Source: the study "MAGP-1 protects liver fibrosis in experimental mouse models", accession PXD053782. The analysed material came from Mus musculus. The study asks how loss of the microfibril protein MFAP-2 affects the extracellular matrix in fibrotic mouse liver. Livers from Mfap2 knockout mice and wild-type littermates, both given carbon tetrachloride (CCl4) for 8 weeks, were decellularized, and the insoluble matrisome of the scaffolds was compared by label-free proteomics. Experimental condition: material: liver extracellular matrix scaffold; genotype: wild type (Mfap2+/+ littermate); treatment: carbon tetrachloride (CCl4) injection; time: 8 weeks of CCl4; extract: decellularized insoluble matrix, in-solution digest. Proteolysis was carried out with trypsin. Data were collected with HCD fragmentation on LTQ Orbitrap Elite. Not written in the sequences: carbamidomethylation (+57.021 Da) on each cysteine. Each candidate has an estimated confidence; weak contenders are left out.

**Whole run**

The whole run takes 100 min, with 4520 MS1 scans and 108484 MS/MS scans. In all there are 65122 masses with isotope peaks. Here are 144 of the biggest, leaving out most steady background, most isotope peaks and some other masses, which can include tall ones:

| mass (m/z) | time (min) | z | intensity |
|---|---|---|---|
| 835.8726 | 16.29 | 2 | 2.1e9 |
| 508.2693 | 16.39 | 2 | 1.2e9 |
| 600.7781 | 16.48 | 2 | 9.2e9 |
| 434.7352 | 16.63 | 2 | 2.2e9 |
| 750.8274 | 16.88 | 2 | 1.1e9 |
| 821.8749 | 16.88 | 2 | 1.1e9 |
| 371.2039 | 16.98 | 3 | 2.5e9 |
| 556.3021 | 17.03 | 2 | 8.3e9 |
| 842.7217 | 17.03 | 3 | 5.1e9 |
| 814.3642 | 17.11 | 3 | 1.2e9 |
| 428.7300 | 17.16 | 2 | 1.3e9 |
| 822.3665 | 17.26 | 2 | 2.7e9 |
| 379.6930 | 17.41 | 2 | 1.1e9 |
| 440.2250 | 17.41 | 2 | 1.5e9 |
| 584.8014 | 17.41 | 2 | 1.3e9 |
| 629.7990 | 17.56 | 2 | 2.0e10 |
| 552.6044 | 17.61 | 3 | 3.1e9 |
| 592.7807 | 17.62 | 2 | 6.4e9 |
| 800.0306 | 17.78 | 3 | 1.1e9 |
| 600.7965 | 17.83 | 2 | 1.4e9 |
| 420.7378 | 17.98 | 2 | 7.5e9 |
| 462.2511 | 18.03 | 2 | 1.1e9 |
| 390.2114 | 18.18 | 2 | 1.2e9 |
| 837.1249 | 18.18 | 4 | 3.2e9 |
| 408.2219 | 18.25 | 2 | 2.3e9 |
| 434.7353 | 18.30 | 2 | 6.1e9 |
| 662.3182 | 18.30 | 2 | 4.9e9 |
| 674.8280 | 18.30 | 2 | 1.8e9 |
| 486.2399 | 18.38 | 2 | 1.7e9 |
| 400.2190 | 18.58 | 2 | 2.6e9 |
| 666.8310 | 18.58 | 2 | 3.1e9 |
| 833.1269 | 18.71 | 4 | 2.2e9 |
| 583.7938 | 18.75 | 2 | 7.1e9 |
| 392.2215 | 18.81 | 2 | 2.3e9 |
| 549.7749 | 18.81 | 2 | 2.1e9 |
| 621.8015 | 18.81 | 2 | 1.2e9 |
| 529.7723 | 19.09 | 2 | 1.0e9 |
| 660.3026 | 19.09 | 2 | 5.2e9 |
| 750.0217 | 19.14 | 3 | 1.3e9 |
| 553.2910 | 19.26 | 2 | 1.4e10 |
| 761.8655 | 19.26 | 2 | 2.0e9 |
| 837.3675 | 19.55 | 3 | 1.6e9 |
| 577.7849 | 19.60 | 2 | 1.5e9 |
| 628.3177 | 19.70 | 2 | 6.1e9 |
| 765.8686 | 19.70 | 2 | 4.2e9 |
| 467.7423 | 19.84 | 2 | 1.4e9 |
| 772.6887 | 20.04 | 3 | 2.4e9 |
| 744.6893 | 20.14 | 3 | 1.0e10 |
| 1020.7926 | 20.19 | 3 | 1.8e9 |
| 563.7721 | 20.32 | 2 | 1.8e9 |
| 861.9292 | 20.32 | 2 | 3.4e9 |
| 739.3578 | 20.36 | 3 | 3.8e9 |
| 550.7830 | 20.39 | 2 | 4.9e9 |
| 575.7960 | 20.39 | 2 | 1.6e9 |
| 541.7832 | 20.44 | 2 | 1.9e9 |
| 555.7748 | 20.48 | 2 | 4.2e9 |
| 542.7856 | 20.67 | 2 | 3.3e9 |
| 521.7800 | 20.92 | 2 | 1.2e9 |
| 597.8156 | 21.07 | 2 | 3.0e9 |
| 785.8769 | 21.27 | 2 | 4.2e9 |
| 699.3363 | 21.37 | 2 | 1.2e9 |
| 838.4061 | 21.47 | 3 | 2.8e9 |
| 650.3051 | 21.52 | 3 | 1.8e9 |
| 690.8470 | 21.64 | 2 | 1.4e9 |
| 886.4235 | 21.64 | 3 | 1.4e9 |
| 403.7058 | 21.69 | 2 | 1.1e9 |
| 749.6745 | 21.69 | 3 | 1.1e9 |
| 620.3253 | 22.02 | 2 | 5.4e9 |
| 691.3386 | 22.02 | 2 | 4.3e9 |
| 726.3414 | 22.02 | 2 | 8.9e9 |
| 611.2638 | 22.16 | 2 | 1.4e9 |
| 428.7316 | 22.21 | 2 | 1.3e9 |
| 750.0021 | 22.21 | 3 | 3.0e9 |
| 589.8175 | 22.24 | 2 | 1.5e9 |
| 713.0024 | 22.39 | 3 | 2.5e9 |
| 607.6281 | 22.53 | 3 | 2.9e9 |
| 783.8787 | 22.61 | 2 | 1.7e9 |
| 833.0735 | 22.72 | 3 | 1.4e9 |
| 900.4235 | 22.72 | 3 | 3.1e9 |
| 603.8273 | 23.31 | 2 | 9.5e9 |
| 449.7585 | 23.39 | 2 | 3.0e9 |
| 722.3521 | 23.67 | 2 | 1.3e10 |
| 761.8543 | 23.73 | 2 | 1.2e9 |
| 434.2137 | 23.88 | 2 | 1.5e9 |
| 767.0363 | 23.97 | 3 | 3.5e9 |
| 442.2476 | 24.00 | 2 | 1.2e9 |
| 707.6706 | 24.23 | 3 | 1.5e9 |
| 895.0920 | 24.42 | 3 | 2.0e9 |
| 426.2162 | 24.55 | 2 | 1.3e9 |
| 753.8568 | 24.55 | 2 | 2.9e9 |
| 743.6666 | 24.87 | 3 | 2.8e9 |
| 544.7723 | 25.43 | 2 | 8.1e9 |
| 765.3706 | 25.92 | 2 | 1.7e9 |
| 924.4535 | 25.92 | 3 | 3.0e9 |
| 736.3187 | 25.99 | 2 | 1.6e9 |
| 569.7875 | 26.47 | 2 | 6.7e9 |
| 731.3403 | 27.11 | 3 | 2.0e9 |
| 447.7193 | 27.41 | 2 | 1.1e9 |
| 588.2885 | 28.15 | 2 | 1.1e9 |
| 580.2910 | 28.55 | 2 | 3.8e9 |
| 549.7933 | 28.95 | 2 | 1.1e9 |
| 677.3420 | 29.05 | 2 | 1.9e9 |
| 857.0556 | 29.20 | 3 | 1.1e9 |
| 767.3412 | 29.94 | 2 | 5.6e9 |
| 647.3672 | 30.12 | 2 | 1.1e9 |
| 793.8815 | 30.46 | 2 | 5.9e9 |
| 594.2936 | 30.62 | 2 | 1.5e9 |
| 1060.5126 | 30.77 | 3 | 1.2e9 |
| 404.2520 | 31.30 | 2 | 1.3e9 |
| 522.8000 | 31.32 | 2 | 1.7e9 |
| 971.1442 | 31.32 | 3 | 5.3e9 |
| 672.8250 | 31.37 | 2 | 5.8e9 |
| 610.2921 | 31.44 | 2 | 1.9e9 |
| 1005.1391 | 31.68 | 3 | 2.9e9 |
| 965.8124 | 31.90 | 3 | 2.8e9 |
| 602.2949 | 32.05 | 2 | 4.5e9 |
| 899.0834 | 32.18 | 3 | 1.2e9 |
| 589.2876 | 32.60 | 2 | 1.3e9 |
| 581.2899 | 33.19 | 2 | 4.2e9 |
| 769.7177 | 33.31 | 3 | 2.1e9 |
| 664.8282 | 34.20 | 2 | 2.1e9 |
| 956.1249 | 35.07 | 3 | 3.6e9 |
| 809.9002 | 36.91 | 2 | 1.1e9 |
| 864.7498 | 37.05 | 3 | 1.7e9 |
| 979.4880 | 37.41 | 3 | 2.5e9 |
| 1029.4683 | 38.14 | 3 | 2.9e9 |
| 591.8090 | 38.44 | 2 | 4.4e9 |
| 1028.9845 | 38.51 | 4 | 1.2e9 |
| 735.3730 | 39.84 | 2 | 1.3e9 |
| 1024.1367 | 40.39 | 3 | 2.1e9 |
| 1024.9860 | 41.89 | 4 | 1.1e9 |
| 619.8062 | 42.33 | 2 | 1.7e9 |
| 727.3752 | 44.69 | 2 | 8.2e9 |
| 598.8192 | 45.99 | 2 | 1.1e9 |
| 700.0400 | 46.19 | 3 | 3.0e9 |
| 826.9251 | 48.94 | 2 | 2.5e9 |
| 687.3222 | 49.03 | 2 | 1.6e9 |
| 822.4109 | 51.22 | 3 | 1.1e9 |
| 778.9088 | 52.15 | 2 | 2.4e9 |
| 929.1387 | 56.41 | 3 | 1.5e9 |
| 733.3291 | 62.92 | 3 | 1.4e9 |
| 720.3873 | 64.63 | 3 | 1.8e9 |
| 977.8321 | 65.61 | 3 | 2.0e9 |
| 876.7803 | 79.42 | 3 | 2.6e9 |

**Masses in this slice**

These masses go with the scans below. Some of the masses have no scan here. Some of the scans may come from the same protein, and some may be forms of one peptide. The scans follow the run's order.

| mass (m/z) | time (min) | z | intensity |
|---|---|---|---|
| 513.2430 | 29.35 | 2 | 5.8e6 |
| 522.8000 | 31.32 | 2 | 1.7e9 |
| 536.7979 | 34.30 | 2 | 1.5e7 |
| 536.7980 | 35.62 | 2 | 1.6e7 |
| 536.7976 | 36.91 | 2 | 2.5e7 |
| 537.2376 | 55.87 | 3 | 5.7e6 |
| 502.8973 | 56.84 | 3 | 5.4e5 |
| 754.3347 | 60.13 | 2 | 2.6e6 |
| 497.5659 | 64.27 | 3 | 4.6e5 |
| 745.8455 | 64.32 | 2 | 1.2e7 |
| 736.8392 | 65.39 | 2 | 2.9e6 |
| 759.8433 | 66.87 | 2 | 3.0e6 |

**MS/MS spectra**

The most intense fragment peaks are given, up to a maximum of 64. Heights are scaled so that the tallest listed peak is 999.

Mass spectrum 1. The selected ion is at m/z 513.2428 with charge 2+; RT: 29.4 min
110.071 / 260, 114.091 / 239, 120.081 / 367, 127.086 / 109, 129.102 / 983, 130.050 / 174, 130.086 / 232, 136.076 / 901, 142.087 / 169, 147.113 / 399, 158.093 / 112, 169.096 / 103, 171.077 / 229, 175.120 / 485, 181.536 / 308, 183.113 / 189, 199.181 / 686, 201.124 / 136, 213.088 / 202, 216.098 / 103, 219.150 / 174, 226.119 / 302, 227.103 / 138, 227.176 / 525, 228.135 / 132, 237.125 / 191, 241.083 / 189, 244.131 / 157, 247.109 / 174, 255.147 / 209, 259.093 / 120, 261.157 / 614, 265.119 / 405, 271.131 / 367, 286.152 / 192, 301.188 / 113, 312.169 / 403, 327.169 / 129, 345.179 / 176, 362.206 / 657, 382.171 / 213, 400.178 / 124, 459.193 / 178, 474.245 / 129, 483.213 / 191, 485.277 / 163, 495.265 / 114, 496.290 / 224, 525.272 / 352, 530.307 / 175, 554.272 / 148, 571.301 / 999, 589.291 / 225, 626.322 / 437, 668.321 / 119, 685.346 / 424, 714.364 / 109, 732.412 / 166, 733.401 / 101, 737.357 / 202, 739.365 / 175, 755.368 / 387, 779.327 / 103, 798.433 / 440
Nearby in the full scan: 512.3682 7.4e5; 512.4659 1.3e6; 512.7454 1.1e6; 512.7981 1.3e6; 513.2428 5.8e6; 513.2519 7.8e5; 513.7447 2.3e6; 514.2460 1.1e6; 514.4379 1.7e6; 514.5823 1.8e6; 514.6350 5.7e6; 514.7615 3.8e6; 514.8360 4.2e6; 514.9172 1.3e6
Annotated peaks: 147.113 y1, 261.157 y2, 362.206 y3, 525.272 y4, 626.322 y5, 755.368 y6, 142.087 b1, 271.131 b2, 400.178 b3, 129.102 y1-H2O, 130.086 y1-NH3, 244.131 y2-NH3, 345.179 y3-NH3, 737.357 y6-H2O, 382.171 b3-H2O, 483.213 b4-H2O, 114.091 a1, 136.076 imm(Y)
Candidate: [Formyl]-LEETYTNK
Assignment confidence: 0.90
Protein: Hydroxymethylglutaryl-CoA synthase, mitochondrial (Hmgcs2, P54869)

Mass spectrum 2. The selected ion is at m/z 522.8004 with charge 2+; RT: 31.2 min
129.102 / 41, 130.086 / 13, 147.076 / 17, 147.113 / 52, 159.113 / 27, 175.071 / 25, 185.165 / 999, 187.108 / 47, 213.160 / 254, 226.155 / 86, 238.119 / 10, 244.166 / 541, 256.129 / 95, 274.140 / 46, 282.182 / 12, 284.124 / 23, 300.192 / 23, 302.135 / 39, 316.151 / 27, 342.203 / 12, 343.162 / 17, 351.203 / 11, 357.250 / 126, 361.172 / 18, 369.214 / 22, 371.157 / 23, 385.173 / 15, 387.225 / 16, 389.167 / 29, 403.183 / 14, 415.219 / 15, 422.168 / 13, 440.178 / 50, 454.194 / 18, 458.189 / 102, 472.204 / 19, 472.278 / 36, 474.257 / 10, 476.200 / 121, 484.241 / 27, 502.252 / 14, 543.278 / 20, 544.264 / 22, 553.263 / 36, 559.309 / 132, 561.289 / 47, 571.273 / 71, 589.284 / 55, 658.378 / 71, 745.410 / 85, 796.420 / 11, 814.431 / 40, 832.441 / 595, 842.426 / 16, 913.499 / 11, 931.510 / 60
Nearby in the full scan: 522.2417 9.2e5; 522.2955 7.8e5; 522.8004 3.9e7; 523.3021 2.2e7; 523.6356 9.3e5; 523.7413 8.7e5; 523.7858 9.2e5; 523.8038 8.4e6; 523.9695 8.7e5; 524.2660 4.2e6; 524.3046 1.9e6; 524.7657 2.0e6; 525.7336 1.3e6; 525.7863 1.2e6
Annotated peaks: 147.113 y1, 244.166 y2, 357.250 y3, 472.278 y4, 559.309 y5, 658.378 y6, 745.410 y7, 832.441 y8, 931.510 y9, 213.160 b2, 300.192 b3, 387.225 b4, 129.102 y1-H2O, 130.086 y1-NH3, 226.155 y2-H2O, 814.431 y8-H2O, 913.499 y9-H2O, 282.182 b3-H2O, 369.214 b4-H2O, 185.165 a2, 147.076 internal SS-CO, 159.113 internal VS-CO, 175.071 internal SS, 187.108 internal VS, 256.129 internal VSS-H2O, 274.140 internal VSS, 284.124 internal VSD-H2O, 302.135 internal VSD, 316.151 internal SDL, 361.172 internal SSVS, 389.167 internal SVSD, 415.219 internal VSDL
Candidate: LVSSVSDLPK
Assignment confidence: 0.99
Protein: Hydroxymethylglutaryl-CoA synthase, mitochondrial (Hmgcs2, P54869)

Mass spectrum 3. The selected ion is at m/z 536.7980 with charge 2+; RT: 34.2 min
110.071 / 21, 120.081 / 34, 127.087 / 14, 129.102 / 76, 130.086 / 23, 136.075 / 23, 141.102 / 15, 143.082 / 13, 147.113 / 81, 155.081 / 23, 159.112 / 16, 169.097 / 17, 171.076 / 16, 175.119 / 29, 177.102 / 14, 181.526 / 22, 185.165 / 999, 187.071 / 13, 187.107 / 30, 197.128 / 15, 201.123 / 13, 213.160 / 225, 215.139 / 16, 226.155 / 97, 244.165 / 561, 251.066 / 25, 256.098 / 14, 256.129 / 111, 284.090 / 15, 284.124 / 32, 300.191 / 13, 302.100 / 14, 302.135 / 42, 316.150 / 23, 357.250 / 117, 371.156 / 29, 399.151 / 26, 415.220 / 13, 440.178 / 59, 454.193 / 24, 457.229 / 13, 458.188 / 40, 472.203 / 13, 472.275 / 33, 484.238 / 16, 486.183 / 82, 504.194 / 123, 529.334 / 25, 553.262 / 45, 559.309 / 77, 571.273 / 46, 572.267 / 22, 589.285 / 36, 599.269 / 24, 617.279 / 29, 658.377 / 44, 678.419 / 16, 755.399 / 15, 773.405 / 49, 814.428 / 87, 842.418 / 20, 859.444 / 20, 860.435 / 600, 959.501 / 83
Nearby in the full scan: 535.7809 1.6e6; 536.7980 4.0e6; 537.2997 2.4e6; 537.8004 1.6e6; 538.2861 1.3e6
Against scan 2, this peptide measures about 28.00 Da heavier. The peaks in common include that scan's b2, b3, y1, y2, y3, y4, y5 and y6. Shifted by that mass: that scan's b4 to 415.220, y7 to 773.405, y8 to 860.435, y9 to 959.501.
Annotated peaks: 147.113 y1, 244.165 y2, 357.250 y3, 472.275 y4, 559.309 y5, 658.377 y6, 773.405 y7, 860.435 y8, 959.501 y9, 213.160 b2, 300.191 b3, 415.220 b4, 129.102 y1-H2O, 130.086 y1-NH3, 226.155 y2-H2O, 755.399 y7-H2O, 842.418 y8-H2O, 185.165 a2, 159.112 internal VS-CO, 169.097 internal VS-H2O, 187.107 internal VS, 284.124 internal VSS[Formyl]-H2O, 302.135 internal VSS[Formyl], 316.150 internal SDL
Candidate: LVSS[Formyl]VSDLPK
Assignment confidence: 0.90
Protein: Hydroxymethylglutaryl-CoA synthase, mitochondrial (Hmgcs2, P54869)

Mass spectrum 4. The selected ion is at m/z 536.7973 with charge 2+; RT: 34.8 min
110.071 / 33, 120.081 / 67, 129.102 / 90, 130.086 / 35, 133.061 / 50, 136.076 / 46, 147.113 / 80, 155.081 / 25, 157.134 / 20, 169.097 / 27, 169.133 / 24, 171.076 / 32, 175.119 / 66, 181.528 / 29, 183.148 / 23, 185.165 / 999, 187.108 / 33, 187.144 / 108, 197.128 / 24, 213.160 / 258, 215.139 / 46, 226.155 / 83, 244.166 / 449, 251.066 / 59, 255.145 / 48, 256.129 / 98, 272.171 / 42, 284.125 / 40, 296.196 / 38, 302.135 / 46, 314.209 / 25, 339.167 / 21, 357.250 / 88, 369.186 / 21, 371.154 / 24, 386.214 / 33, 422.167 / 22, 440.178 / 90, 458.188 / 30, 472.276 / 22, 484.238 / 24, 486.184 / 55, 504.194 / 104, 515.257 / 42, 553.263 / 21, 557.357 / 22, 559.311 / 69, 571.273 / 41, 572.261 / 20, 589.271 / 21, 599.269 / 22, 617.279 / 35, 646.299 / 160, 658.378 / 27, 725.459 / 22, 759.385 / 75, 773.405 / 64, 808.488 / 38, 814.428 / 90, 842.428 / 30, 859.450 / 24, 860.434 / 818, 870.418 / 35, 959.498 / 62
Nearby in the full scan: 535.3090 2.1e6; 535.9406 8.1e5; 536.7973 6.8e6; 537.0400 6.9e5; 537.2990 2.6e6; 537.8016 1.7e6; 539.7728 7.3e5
Same precursor as scan 3. Shared peaks include scan 3's y2, y3, y4, y5, y6, y7, y8 and y9.
Annotated peaks: 147.113 y1, 244.166 y2, 357.250 y3, 472.276 y4, 559.311 y5, 658.378 y6, 773.405 y7, 860.434 y8, 959.498 y9, 213.160 b2, 129.102 y1-H2O, 130.086 y1-NH3, 226.155 y2-H2O, 842.428 y8-H2O, 185.165 a2, 169.097 internal VS-H2O, 187.108 internal VS, 284.125 internal VSS[Formyl]-H2O, 302.135 internal VSS[Formyl]
Candidate: LVSS[Formyl]VSDLPK
Assignment confidence: 0.90
Protein: Hydroxymethylglutaryl-CoA synthase, mitochondrial (Hmgcs2, P54869)

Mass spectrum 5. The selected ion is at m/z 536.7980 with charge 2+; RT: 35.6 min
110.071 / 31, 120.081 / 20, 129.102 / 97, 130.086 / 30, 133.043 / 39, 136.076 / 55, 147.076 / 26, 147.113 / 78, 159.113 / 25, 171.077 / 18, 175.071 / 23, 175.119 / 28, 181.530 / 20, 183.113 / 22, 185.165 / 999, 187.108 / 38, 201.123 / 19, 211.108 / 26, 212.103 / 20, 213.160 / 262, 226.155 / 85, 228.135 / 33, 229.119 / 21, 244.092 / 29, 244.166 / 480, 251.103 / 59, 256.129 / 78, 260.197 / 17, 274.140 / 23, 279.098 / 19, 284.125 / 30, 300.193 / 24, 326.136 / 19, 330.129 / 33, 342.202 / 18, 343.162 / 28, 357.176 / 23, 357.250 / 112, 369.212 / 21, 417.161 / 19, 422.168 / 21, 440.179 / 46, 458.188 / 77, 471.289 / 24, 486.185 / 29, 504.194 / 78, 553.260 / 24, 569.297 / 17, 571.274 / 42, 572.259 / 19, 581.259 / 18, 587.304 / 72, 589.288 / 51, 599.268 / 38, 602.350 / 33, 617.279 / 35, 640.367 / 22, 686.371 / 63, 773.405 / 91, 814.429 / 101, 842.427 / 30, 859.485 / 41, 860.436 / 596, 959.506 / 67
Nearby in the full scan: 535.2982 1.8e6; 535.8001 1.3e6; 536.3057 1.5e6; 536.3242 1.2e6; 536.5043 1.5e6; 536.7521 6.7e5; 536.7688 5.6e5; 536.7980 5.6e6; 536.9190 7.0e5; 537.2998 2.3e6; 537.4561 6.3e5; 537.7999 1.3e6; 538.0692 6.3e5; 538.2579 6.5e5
Same precursor as scan 3. A modification may sit on another residue here, which would move the fragments between the two sites. The peaks in common include scan 3's b2, b3, y1, y2, y3, y7, y8 and y9.
Annotated peaks: 147.113 y1, 244.166 y2, 357.250 y3, 587.304 y5, 686.371 y6, 773.405 y7, 860.436 y8, 959.506 y9, 213.160 b2, 300.193 b3, 129.102 y1-H2O, 130.086 y1-NH3, 226.155 y2-H2O, 569.297 y5-H2O, 842.427 y8-H2O, 369.212 b4-H2O, 185.165 a2, 147.076 internal SS-CO, 159.113 internal VS-CO, 175.071 internal SS, 187.108 internal VS, 201.123 internal DL-CO, 229.119 internal DL, 256.129 internal VSS-H2O, 274.140 internal VSS, 330.129 internal VS[Formyl]D, 417.161 internal SVS[Formyl]D
Candidate: LVSSVS[Formyl]DLPK
Assignment confidence: 0.90
Protein: Hydroxymethylglutaryl-CoA synthase, mitochondrial (Hmgcs2, P54869)

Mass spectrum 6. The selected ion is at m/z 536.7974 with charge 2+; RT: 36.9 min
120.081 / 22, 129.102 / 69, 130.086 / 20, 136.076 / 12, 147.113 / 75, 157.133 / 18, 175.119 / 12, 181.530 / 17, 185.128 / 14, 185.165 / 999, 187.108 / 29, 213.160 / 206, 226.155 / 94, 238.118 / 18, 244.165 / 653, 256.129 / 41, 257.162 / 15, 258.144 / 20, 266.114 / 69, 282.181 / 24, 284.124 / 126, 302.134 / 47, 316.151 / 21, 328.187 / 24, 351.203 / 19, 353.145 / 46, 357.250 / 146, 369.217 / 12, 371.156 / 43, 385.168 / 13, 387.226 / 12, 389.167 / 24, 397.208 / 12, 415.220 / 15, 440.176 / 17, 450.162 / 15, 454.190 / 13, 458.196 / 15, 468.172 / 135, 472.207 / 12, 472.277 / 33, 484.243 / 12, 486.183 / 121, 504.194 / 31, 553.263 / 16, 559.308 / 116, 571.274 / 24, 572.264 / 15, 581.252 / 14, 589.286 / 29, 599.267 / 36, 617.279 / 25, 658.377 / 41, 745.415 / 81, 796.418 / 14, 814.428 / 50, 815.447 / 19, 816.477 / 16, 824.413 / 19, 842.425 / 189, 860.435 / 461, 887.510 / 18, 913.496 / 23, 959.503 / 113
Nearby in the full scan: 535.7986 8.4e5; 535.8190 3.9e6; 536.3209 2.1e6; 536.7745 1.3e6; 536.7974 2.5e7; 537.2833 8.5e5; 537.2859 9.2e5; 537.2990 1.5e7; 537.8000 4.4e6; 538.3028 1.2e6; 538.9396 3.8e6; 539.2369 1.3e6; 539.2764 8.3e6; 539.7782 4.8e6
Same precursor as scan 4, but 2 min later. A modification may sit on another residue here, which would move the fragments between the two sites. The peaks in common include that scan's y1, y2, y3, y4, y5, y6, y8 and y9.
Annotated peaks: 147.113 y1, 244.165 y2, 357.250 y3, 472.277 y4, 559.308 y5, 658.377 y6, 745.415 y7, 860.435 y8, 959.503 y9, 213.160 b2, 328.187 b3, 415.220 b4, 129.102 y1-H2O, 130.086 y1-NH3, 226.155 y2-H2O, 842.425 y8-H2O, 397.208 b4-H2O, 185.165 a2, 387.226 a4, 187.108 internal SV, 284.124 internal VS[Formyl]S-H2O, 302.134 internal VS[Formyl]S, 316.151 internal SDL, 389.167 internal S[Formyl]SVS
Candidate: LVS[Formyl]SVSDLPK
Assignment confidence: 0.85
Protein: Hydroxymethylglutaryl-CoA synthase, mitochondrial (Hmgcs2, P54869)

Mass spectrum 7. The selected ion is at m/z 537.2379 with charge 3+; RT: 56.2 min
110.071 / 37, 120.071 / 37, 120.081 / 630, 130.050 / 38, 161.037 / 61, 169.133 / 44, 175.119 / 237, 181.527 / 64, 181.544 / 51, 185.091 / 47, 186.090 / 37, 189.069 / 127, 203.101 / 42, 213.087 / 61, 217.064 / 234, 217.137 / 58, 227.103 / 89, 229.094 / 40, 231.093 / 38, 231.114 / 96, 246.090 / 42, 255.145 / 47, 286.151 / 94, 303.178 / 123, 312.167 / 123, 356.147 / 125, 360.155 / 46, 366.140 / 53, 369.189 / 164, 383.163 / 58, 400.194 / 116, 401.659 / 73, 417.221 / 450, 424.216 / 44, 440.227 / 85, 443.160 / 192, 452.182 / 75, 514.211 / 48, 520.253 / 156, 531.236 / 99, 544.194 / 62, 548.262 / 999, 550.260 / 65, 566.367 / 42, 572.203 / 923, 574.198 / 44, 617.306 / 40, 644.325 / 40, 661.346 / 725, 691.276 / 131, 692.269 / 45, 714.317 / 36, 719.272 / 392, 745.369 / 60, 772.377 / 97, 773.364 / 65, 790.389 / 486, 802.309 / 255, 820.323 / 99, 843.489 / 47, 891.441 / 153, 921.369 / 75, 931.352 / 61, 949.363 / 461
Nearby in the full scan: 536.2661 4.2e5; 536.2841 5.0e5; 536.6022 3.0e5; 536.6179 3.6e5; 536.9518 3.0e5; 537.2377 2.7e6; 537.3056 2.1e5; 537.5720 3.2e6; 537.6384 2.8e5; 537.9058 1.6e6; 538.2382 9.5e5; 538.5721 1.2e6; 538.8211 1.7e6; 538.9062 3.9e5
Annotated peaks: 175.119 y1, 303.178 y2, 417.221 y3, 548.262 y4, 661.346 y5, 790.389 y6, 891.441 y7, 217.064 b2, 443.160 b4, 572.203 b5, 719.272 b6, 820.323 b7, 949.363 b8, 286.151 y2-NH3, 400.194 y3-NH3, 644.325 y5-NH3, 772.377 y6-H2O, 773.364 y6-NH3, 802.309 b7-H2O, 931.352 b8-H2O, 189.069 a2, 691.276 a6, 921.369 a8, 531.236 prec-H2O³⁺, 227.103 internal PE, 246.090 internal MN, 356.147 internal PEE, 120.081 imm(F)
Candidate: M[Oxidation]S[Dehydrated]PEEFTEIMNQR
Assignment confidence: 0.75
Other candidates: M[Oxidation]SPE[Dehydrated]EFTEIMNQR (confidence 0.10)
Protein: Hydroxymethylglutaryl-CoA synthase, mitochondrial (Hmgcs2, P54869)

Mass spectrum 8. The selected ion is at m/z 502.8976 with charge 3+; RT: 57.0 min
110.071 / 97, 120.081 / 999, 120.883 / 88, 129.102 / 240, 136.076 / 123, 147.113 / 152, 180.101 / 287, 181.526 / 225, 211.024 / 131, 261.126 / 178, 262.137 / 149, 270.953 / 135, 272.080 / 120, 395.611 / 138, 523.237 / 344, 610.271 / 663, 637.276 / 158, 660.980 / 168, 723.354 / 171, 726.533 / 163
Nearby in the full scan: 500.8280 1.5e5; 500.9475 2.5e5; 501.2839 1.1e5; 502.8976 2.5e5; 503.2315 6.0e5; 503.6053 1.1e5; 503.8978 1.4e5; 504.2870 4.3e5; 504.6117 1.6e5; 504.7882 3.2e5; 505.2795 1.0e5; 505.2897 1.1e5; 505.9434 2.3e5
Annotated peaks: 147.113 y1, 262.137 y2, 523.237 y5, 610.271 y6, 723.354 y7, 261.126 b2, 637.276 b5, 129.102 y1-H2O, 120.081 imm(F)
Candidate: LM[Oxidation]FNDFLSSSSDK
Assignment confidence: 0.99
Protein: Hydroxymethylglutaryl-CoA synthase, mitochondrial (Hmgcs2, P54869)

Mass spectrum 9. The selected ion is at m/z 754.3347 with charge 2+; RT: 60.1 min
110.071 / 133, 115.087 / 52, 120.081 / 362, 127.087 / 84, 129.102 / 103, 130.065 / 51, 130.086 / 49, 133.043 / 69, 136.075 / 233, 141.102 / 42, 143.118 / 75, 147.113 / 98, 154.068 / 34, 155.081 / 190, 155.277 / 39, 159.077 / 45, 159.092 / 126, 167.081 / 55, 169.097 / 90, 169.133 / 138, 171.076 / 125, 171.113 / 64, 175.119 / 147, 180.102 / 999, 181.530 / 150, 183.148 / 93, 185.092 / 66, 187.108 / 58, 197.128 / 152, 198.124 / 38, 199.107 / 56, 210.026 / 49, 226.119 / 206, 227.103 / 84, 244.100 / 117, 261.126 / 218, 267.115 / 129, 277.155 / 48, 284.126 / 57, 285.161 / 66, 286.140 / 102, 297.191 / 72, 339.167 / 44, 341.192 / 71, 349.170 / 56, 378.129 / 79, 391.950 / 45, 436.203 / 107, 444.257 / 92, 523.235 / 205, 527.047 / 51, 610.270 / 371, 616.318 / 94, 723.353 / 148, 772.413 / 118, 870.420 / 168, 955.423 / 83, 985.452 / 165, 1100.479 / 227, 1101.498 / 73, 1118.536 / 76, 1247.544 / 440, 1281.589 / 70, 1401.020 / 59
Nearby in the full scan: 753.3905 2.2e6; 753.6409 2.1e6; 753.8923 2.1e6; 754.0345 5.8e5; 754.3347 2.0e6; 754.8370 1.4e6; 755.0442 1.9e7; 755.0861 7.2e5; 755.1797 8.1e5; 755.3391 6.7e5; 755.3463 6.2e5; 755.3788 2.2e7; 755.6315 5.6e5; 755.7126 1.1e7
Relative to scan 8, this peptide measures about 0.98 Da heavier. Recurring here: that scan's b2, y1, y5, y6 and y7.
Annotated peaks: 147.113 y1, 349.170 y3, 436.203 y4, 523.235 y5, 610.270 y6, 723.353 y7, 870.420 y8, 1100.479 y10, 1247.544 y11, 261.126 b2, 129.102 y1-H2O, 130.086 y1-NH3, 197.128 b2-CH4SO, 378.129 internal FN[Deamidated]D, 120.081 imm(F)
Candidate: LM[Oxidation]FN[Deamidated]DFLSSSSDK
Assignment confidence: 0.99
Protein: Hydroxymethylglutaryl-CoA synthase, mitochondrial (Hmgcs2, P54869)

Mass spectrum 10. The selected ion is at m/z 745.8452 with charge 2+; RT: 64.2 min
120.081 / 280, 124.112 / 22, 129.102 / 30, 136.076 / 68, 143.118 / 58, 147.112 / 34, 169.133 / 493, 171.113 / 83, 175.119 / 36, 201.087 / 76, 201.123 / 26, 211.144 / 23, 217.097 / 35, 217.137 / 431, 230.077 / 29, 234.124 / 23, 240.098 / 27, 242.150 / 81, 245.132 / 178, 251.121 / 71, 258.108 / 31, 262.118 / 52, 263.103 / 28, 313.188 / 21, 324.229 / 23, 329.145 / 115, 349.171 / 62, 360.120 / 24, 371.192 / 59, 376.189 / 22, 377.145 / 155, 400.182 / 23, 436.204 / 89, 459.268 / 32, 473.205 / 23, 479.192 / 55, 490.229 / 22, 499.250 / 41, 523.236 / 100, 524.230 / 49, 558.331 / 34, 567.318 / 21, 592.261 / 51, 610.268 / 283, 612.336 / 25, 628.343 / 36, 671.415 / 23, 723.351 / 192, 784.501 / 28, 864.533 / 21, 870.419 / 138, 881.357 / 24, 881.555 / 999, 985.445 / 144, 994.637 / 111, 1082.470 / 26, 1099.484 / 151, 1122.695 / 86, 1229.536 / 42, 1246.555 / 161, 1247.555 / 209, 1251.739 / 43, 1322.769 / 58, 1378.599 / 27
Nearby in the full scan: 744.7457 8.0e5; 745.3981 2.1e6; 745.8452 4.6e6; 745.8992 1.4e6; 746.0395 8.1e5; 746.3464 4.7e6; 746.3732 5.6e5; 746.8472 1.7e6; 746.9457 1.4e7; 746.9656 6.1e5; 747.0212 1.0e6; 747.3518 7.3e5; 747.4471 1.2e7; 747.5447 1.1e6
Against scan 8, the neutral mass is about 16.00 Da lighter. Shared peaks include scan 8's y1, y5, y6 and y7. Shifted by that mass: scan 8's b2 to 245.132.
Annotated peaks: 147.112 y1, 349.171 y3, 436.204 y4, 523.236 y5, 610.268 y6, 723.351 y7, 870.419 y8, 985.445 y9, 1099.484 y10, 1246.555 y11, 245.132 b2, 1229.536 b11, 129.102 y1-H2O, 592.261 y6-H2O, 1082.470 y10-NH3, 217.137 a2, 376.189 internal DFL, 377.145 internal FND, 490.229 internal NDFL, 120.081 imm(F), 1247.555 y11 isotope
Candidate: LMFNDFLSSSSDK
Assignment confidence: 0.99
Protein: Hydroxymethylglutaryl-CoA synthase, mitochondrial (Hmgcs2, P54869)

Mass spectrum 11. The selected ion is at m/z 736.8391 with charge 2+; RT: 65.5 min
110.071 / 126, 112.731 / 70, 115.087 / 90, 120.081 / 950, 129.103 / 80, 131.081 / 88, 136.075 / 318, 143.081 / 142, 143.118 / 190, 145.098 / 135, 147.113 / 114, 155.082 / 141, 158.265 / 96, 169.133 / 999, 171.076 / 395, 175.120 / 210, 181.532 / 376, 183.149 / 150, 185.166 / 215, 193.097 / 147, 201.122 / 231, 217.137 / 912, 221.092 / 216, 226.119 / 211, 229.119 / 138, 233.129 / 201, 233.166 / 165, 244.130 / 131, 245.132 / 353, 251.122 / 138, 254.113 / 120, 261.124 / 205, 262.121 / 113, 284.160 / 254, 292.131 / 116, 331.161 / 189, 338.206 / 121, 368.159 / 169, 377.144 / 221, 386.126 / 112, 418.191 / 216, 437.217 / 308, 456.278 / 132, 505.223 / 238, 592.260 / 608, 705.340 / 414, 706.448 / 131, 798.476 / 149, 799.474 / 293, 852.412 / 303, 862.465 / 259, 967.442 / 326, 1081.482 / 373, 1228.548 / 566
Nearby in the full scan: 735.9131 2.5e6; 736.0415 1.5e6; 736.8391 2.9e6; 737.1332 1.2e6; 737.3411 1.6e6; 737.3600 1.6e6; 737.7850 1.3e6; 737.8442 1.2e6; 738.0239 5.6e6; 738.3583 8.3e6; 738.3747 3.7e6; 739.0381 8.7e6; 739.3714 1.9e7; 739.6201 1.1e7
Relative to scan 10, this peptide measures about 18.01 Da lighter. Shared peaks include scan 10's b2 and y1. Shifted by that mass: that scan's y3 to 331.161, y4 to 418.191, y5 to 505.223, y6 to 592.260, y7 to 705.340.
Annotated peaks: 147.113 y1, 244.130 y2, 331.161 y3, 418.191 y4, 505.223 y5, 592.260 y6, 705.340 y7, 852.412 y8, 967.442 y9, 1081.482 y10, 1228.548 y11, 245.132 b2, 129.103 y1-H2O, 226.119 y2-H2O, 217.137 a2, 201.122 internal LS, 262.121 internal FN, 377.144 internal FND, 120.081 imm(F)
Candidate: LMFNDFLSSSSD[Dehydrated]K
Assignment confidence: 0.80
Other candidates: LMFNDFLSSSS[Dehydrated]DK (confidence 0.05)
Protein: Hydroxymethylglutaryl-CoA synthase, mitochondrial (Hmgcs2, P54869)

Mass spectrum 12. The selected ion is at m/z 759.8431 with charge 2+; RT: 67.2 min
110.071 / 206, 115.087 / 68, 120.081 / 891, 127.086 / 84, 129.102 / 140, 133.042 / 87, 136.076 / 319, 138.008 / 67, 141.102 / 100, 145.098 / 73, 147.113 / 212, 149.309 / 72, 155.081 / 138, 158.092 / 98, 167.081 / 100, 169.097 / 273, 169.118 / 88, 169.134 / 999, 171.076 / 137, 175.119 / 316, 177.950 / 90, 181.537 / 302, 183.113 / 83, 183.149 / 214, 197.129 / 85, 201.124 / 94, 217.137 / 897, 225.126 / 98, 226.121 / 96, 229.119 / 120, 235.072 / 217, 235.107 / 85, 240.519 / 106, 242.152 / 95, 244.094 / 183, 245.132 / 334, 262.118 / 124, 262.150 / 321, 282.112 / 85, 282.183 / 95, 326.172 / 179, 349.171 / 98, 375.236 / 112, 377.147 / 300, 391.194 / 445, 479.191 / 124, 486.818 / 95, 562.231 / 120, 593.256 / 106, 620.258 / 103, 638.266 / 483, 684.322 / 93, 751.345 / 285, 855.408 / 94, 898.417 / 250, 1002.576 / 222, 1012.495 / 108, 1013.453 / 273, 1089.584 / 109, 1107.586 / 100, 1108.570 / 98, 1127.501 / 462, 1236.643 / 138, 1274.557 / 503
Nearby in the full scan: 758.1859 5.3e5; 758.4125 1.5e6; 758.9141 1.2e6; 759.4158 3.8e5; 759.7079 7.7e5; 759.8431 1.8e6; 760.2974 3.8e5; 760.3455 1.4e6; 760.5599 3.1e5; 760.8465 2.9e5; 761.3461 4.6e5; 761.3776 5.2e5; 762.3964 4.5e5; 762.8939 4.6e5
Annotated peaks: 147.113 y1, 349.171 y3, 638.266 y6, 751.345 y7, 898.417 y8, 1013.453 y9, 1127.501 y10, 1274.557 y11, 245.132 b2, 129.102 y1-H2O, 620.258 y6-H2O, 217.137 a2, 377.147 internal FND, 120.081 imm(F)
Candidate: LMFNDFLS[Formyl]SSSDK
Assignment confidence: 0.30
Other candidates: LMFNDFLSSS[Formyl]SDK (confidence 0.30); LMFNDFLSS[Formyl]SSDK (confidence 0.30)
Protein: Hydroxymethylglutaryl-CoA synthase, mitochondrial (Hmgcs2, P54869)

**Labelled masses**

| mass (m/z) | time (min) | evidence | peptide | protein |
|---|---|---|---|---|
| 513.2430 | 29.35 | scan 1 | [Formyl]-LEETYTNK | Hmgcs2 |
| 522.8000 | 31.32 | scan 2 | LVSSVSDLPK | Hmgcs2 |
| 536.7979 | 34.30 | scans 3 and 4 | LVSS[Formyl]VSDLPK | Hmgcs2 |
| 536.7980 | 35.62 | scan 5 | LVSSVS[Formyl]DLPK | Hmgcs2 |
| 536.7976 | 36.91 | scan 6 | LVS[Formyl]SVSDLPK | Hmgcs2 |
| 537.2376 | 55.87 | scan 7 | M[Oxidation]S[Dehydrated]PEEFTEIMNQR (site uncertain) | Hmgcs2 |
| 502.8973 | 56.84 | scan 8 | LM[Oxidation]FNDFLSSSSDK | Hmgcs2 |
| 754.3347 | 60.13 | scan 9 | LM[Oxidation]FN[Deamidated]DFLSSSSDK | Hmgcs2 |
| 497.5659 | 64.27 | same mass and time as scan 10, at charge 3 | LMFNDFLSSSSDK | Hmgcs2 |
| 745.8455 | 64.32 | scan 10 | LMFNDFLSSSSDK | Hmgcs2 |
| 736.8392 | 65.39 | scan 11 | LMFNDFLSSSSD[Dehydrated]K (site uncertain) | Hmgcs2 |
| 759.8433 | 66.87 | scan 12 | LMFNDFLS[Formyl]SSSDK (site uncertain) | Hmgcs2 |

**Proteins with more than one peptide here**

- Scans 1, 2, 3, 4, 5, 6, 7, 8, 9, 10, 11 and 12: 4 peptides of Hydroxymethylglutaryl-CoA synthase, mitochondrial (Hmgcs2, P54869). These scans cover residues 315-327, 343-350, 438-447 and 455-467 of its 508 residues.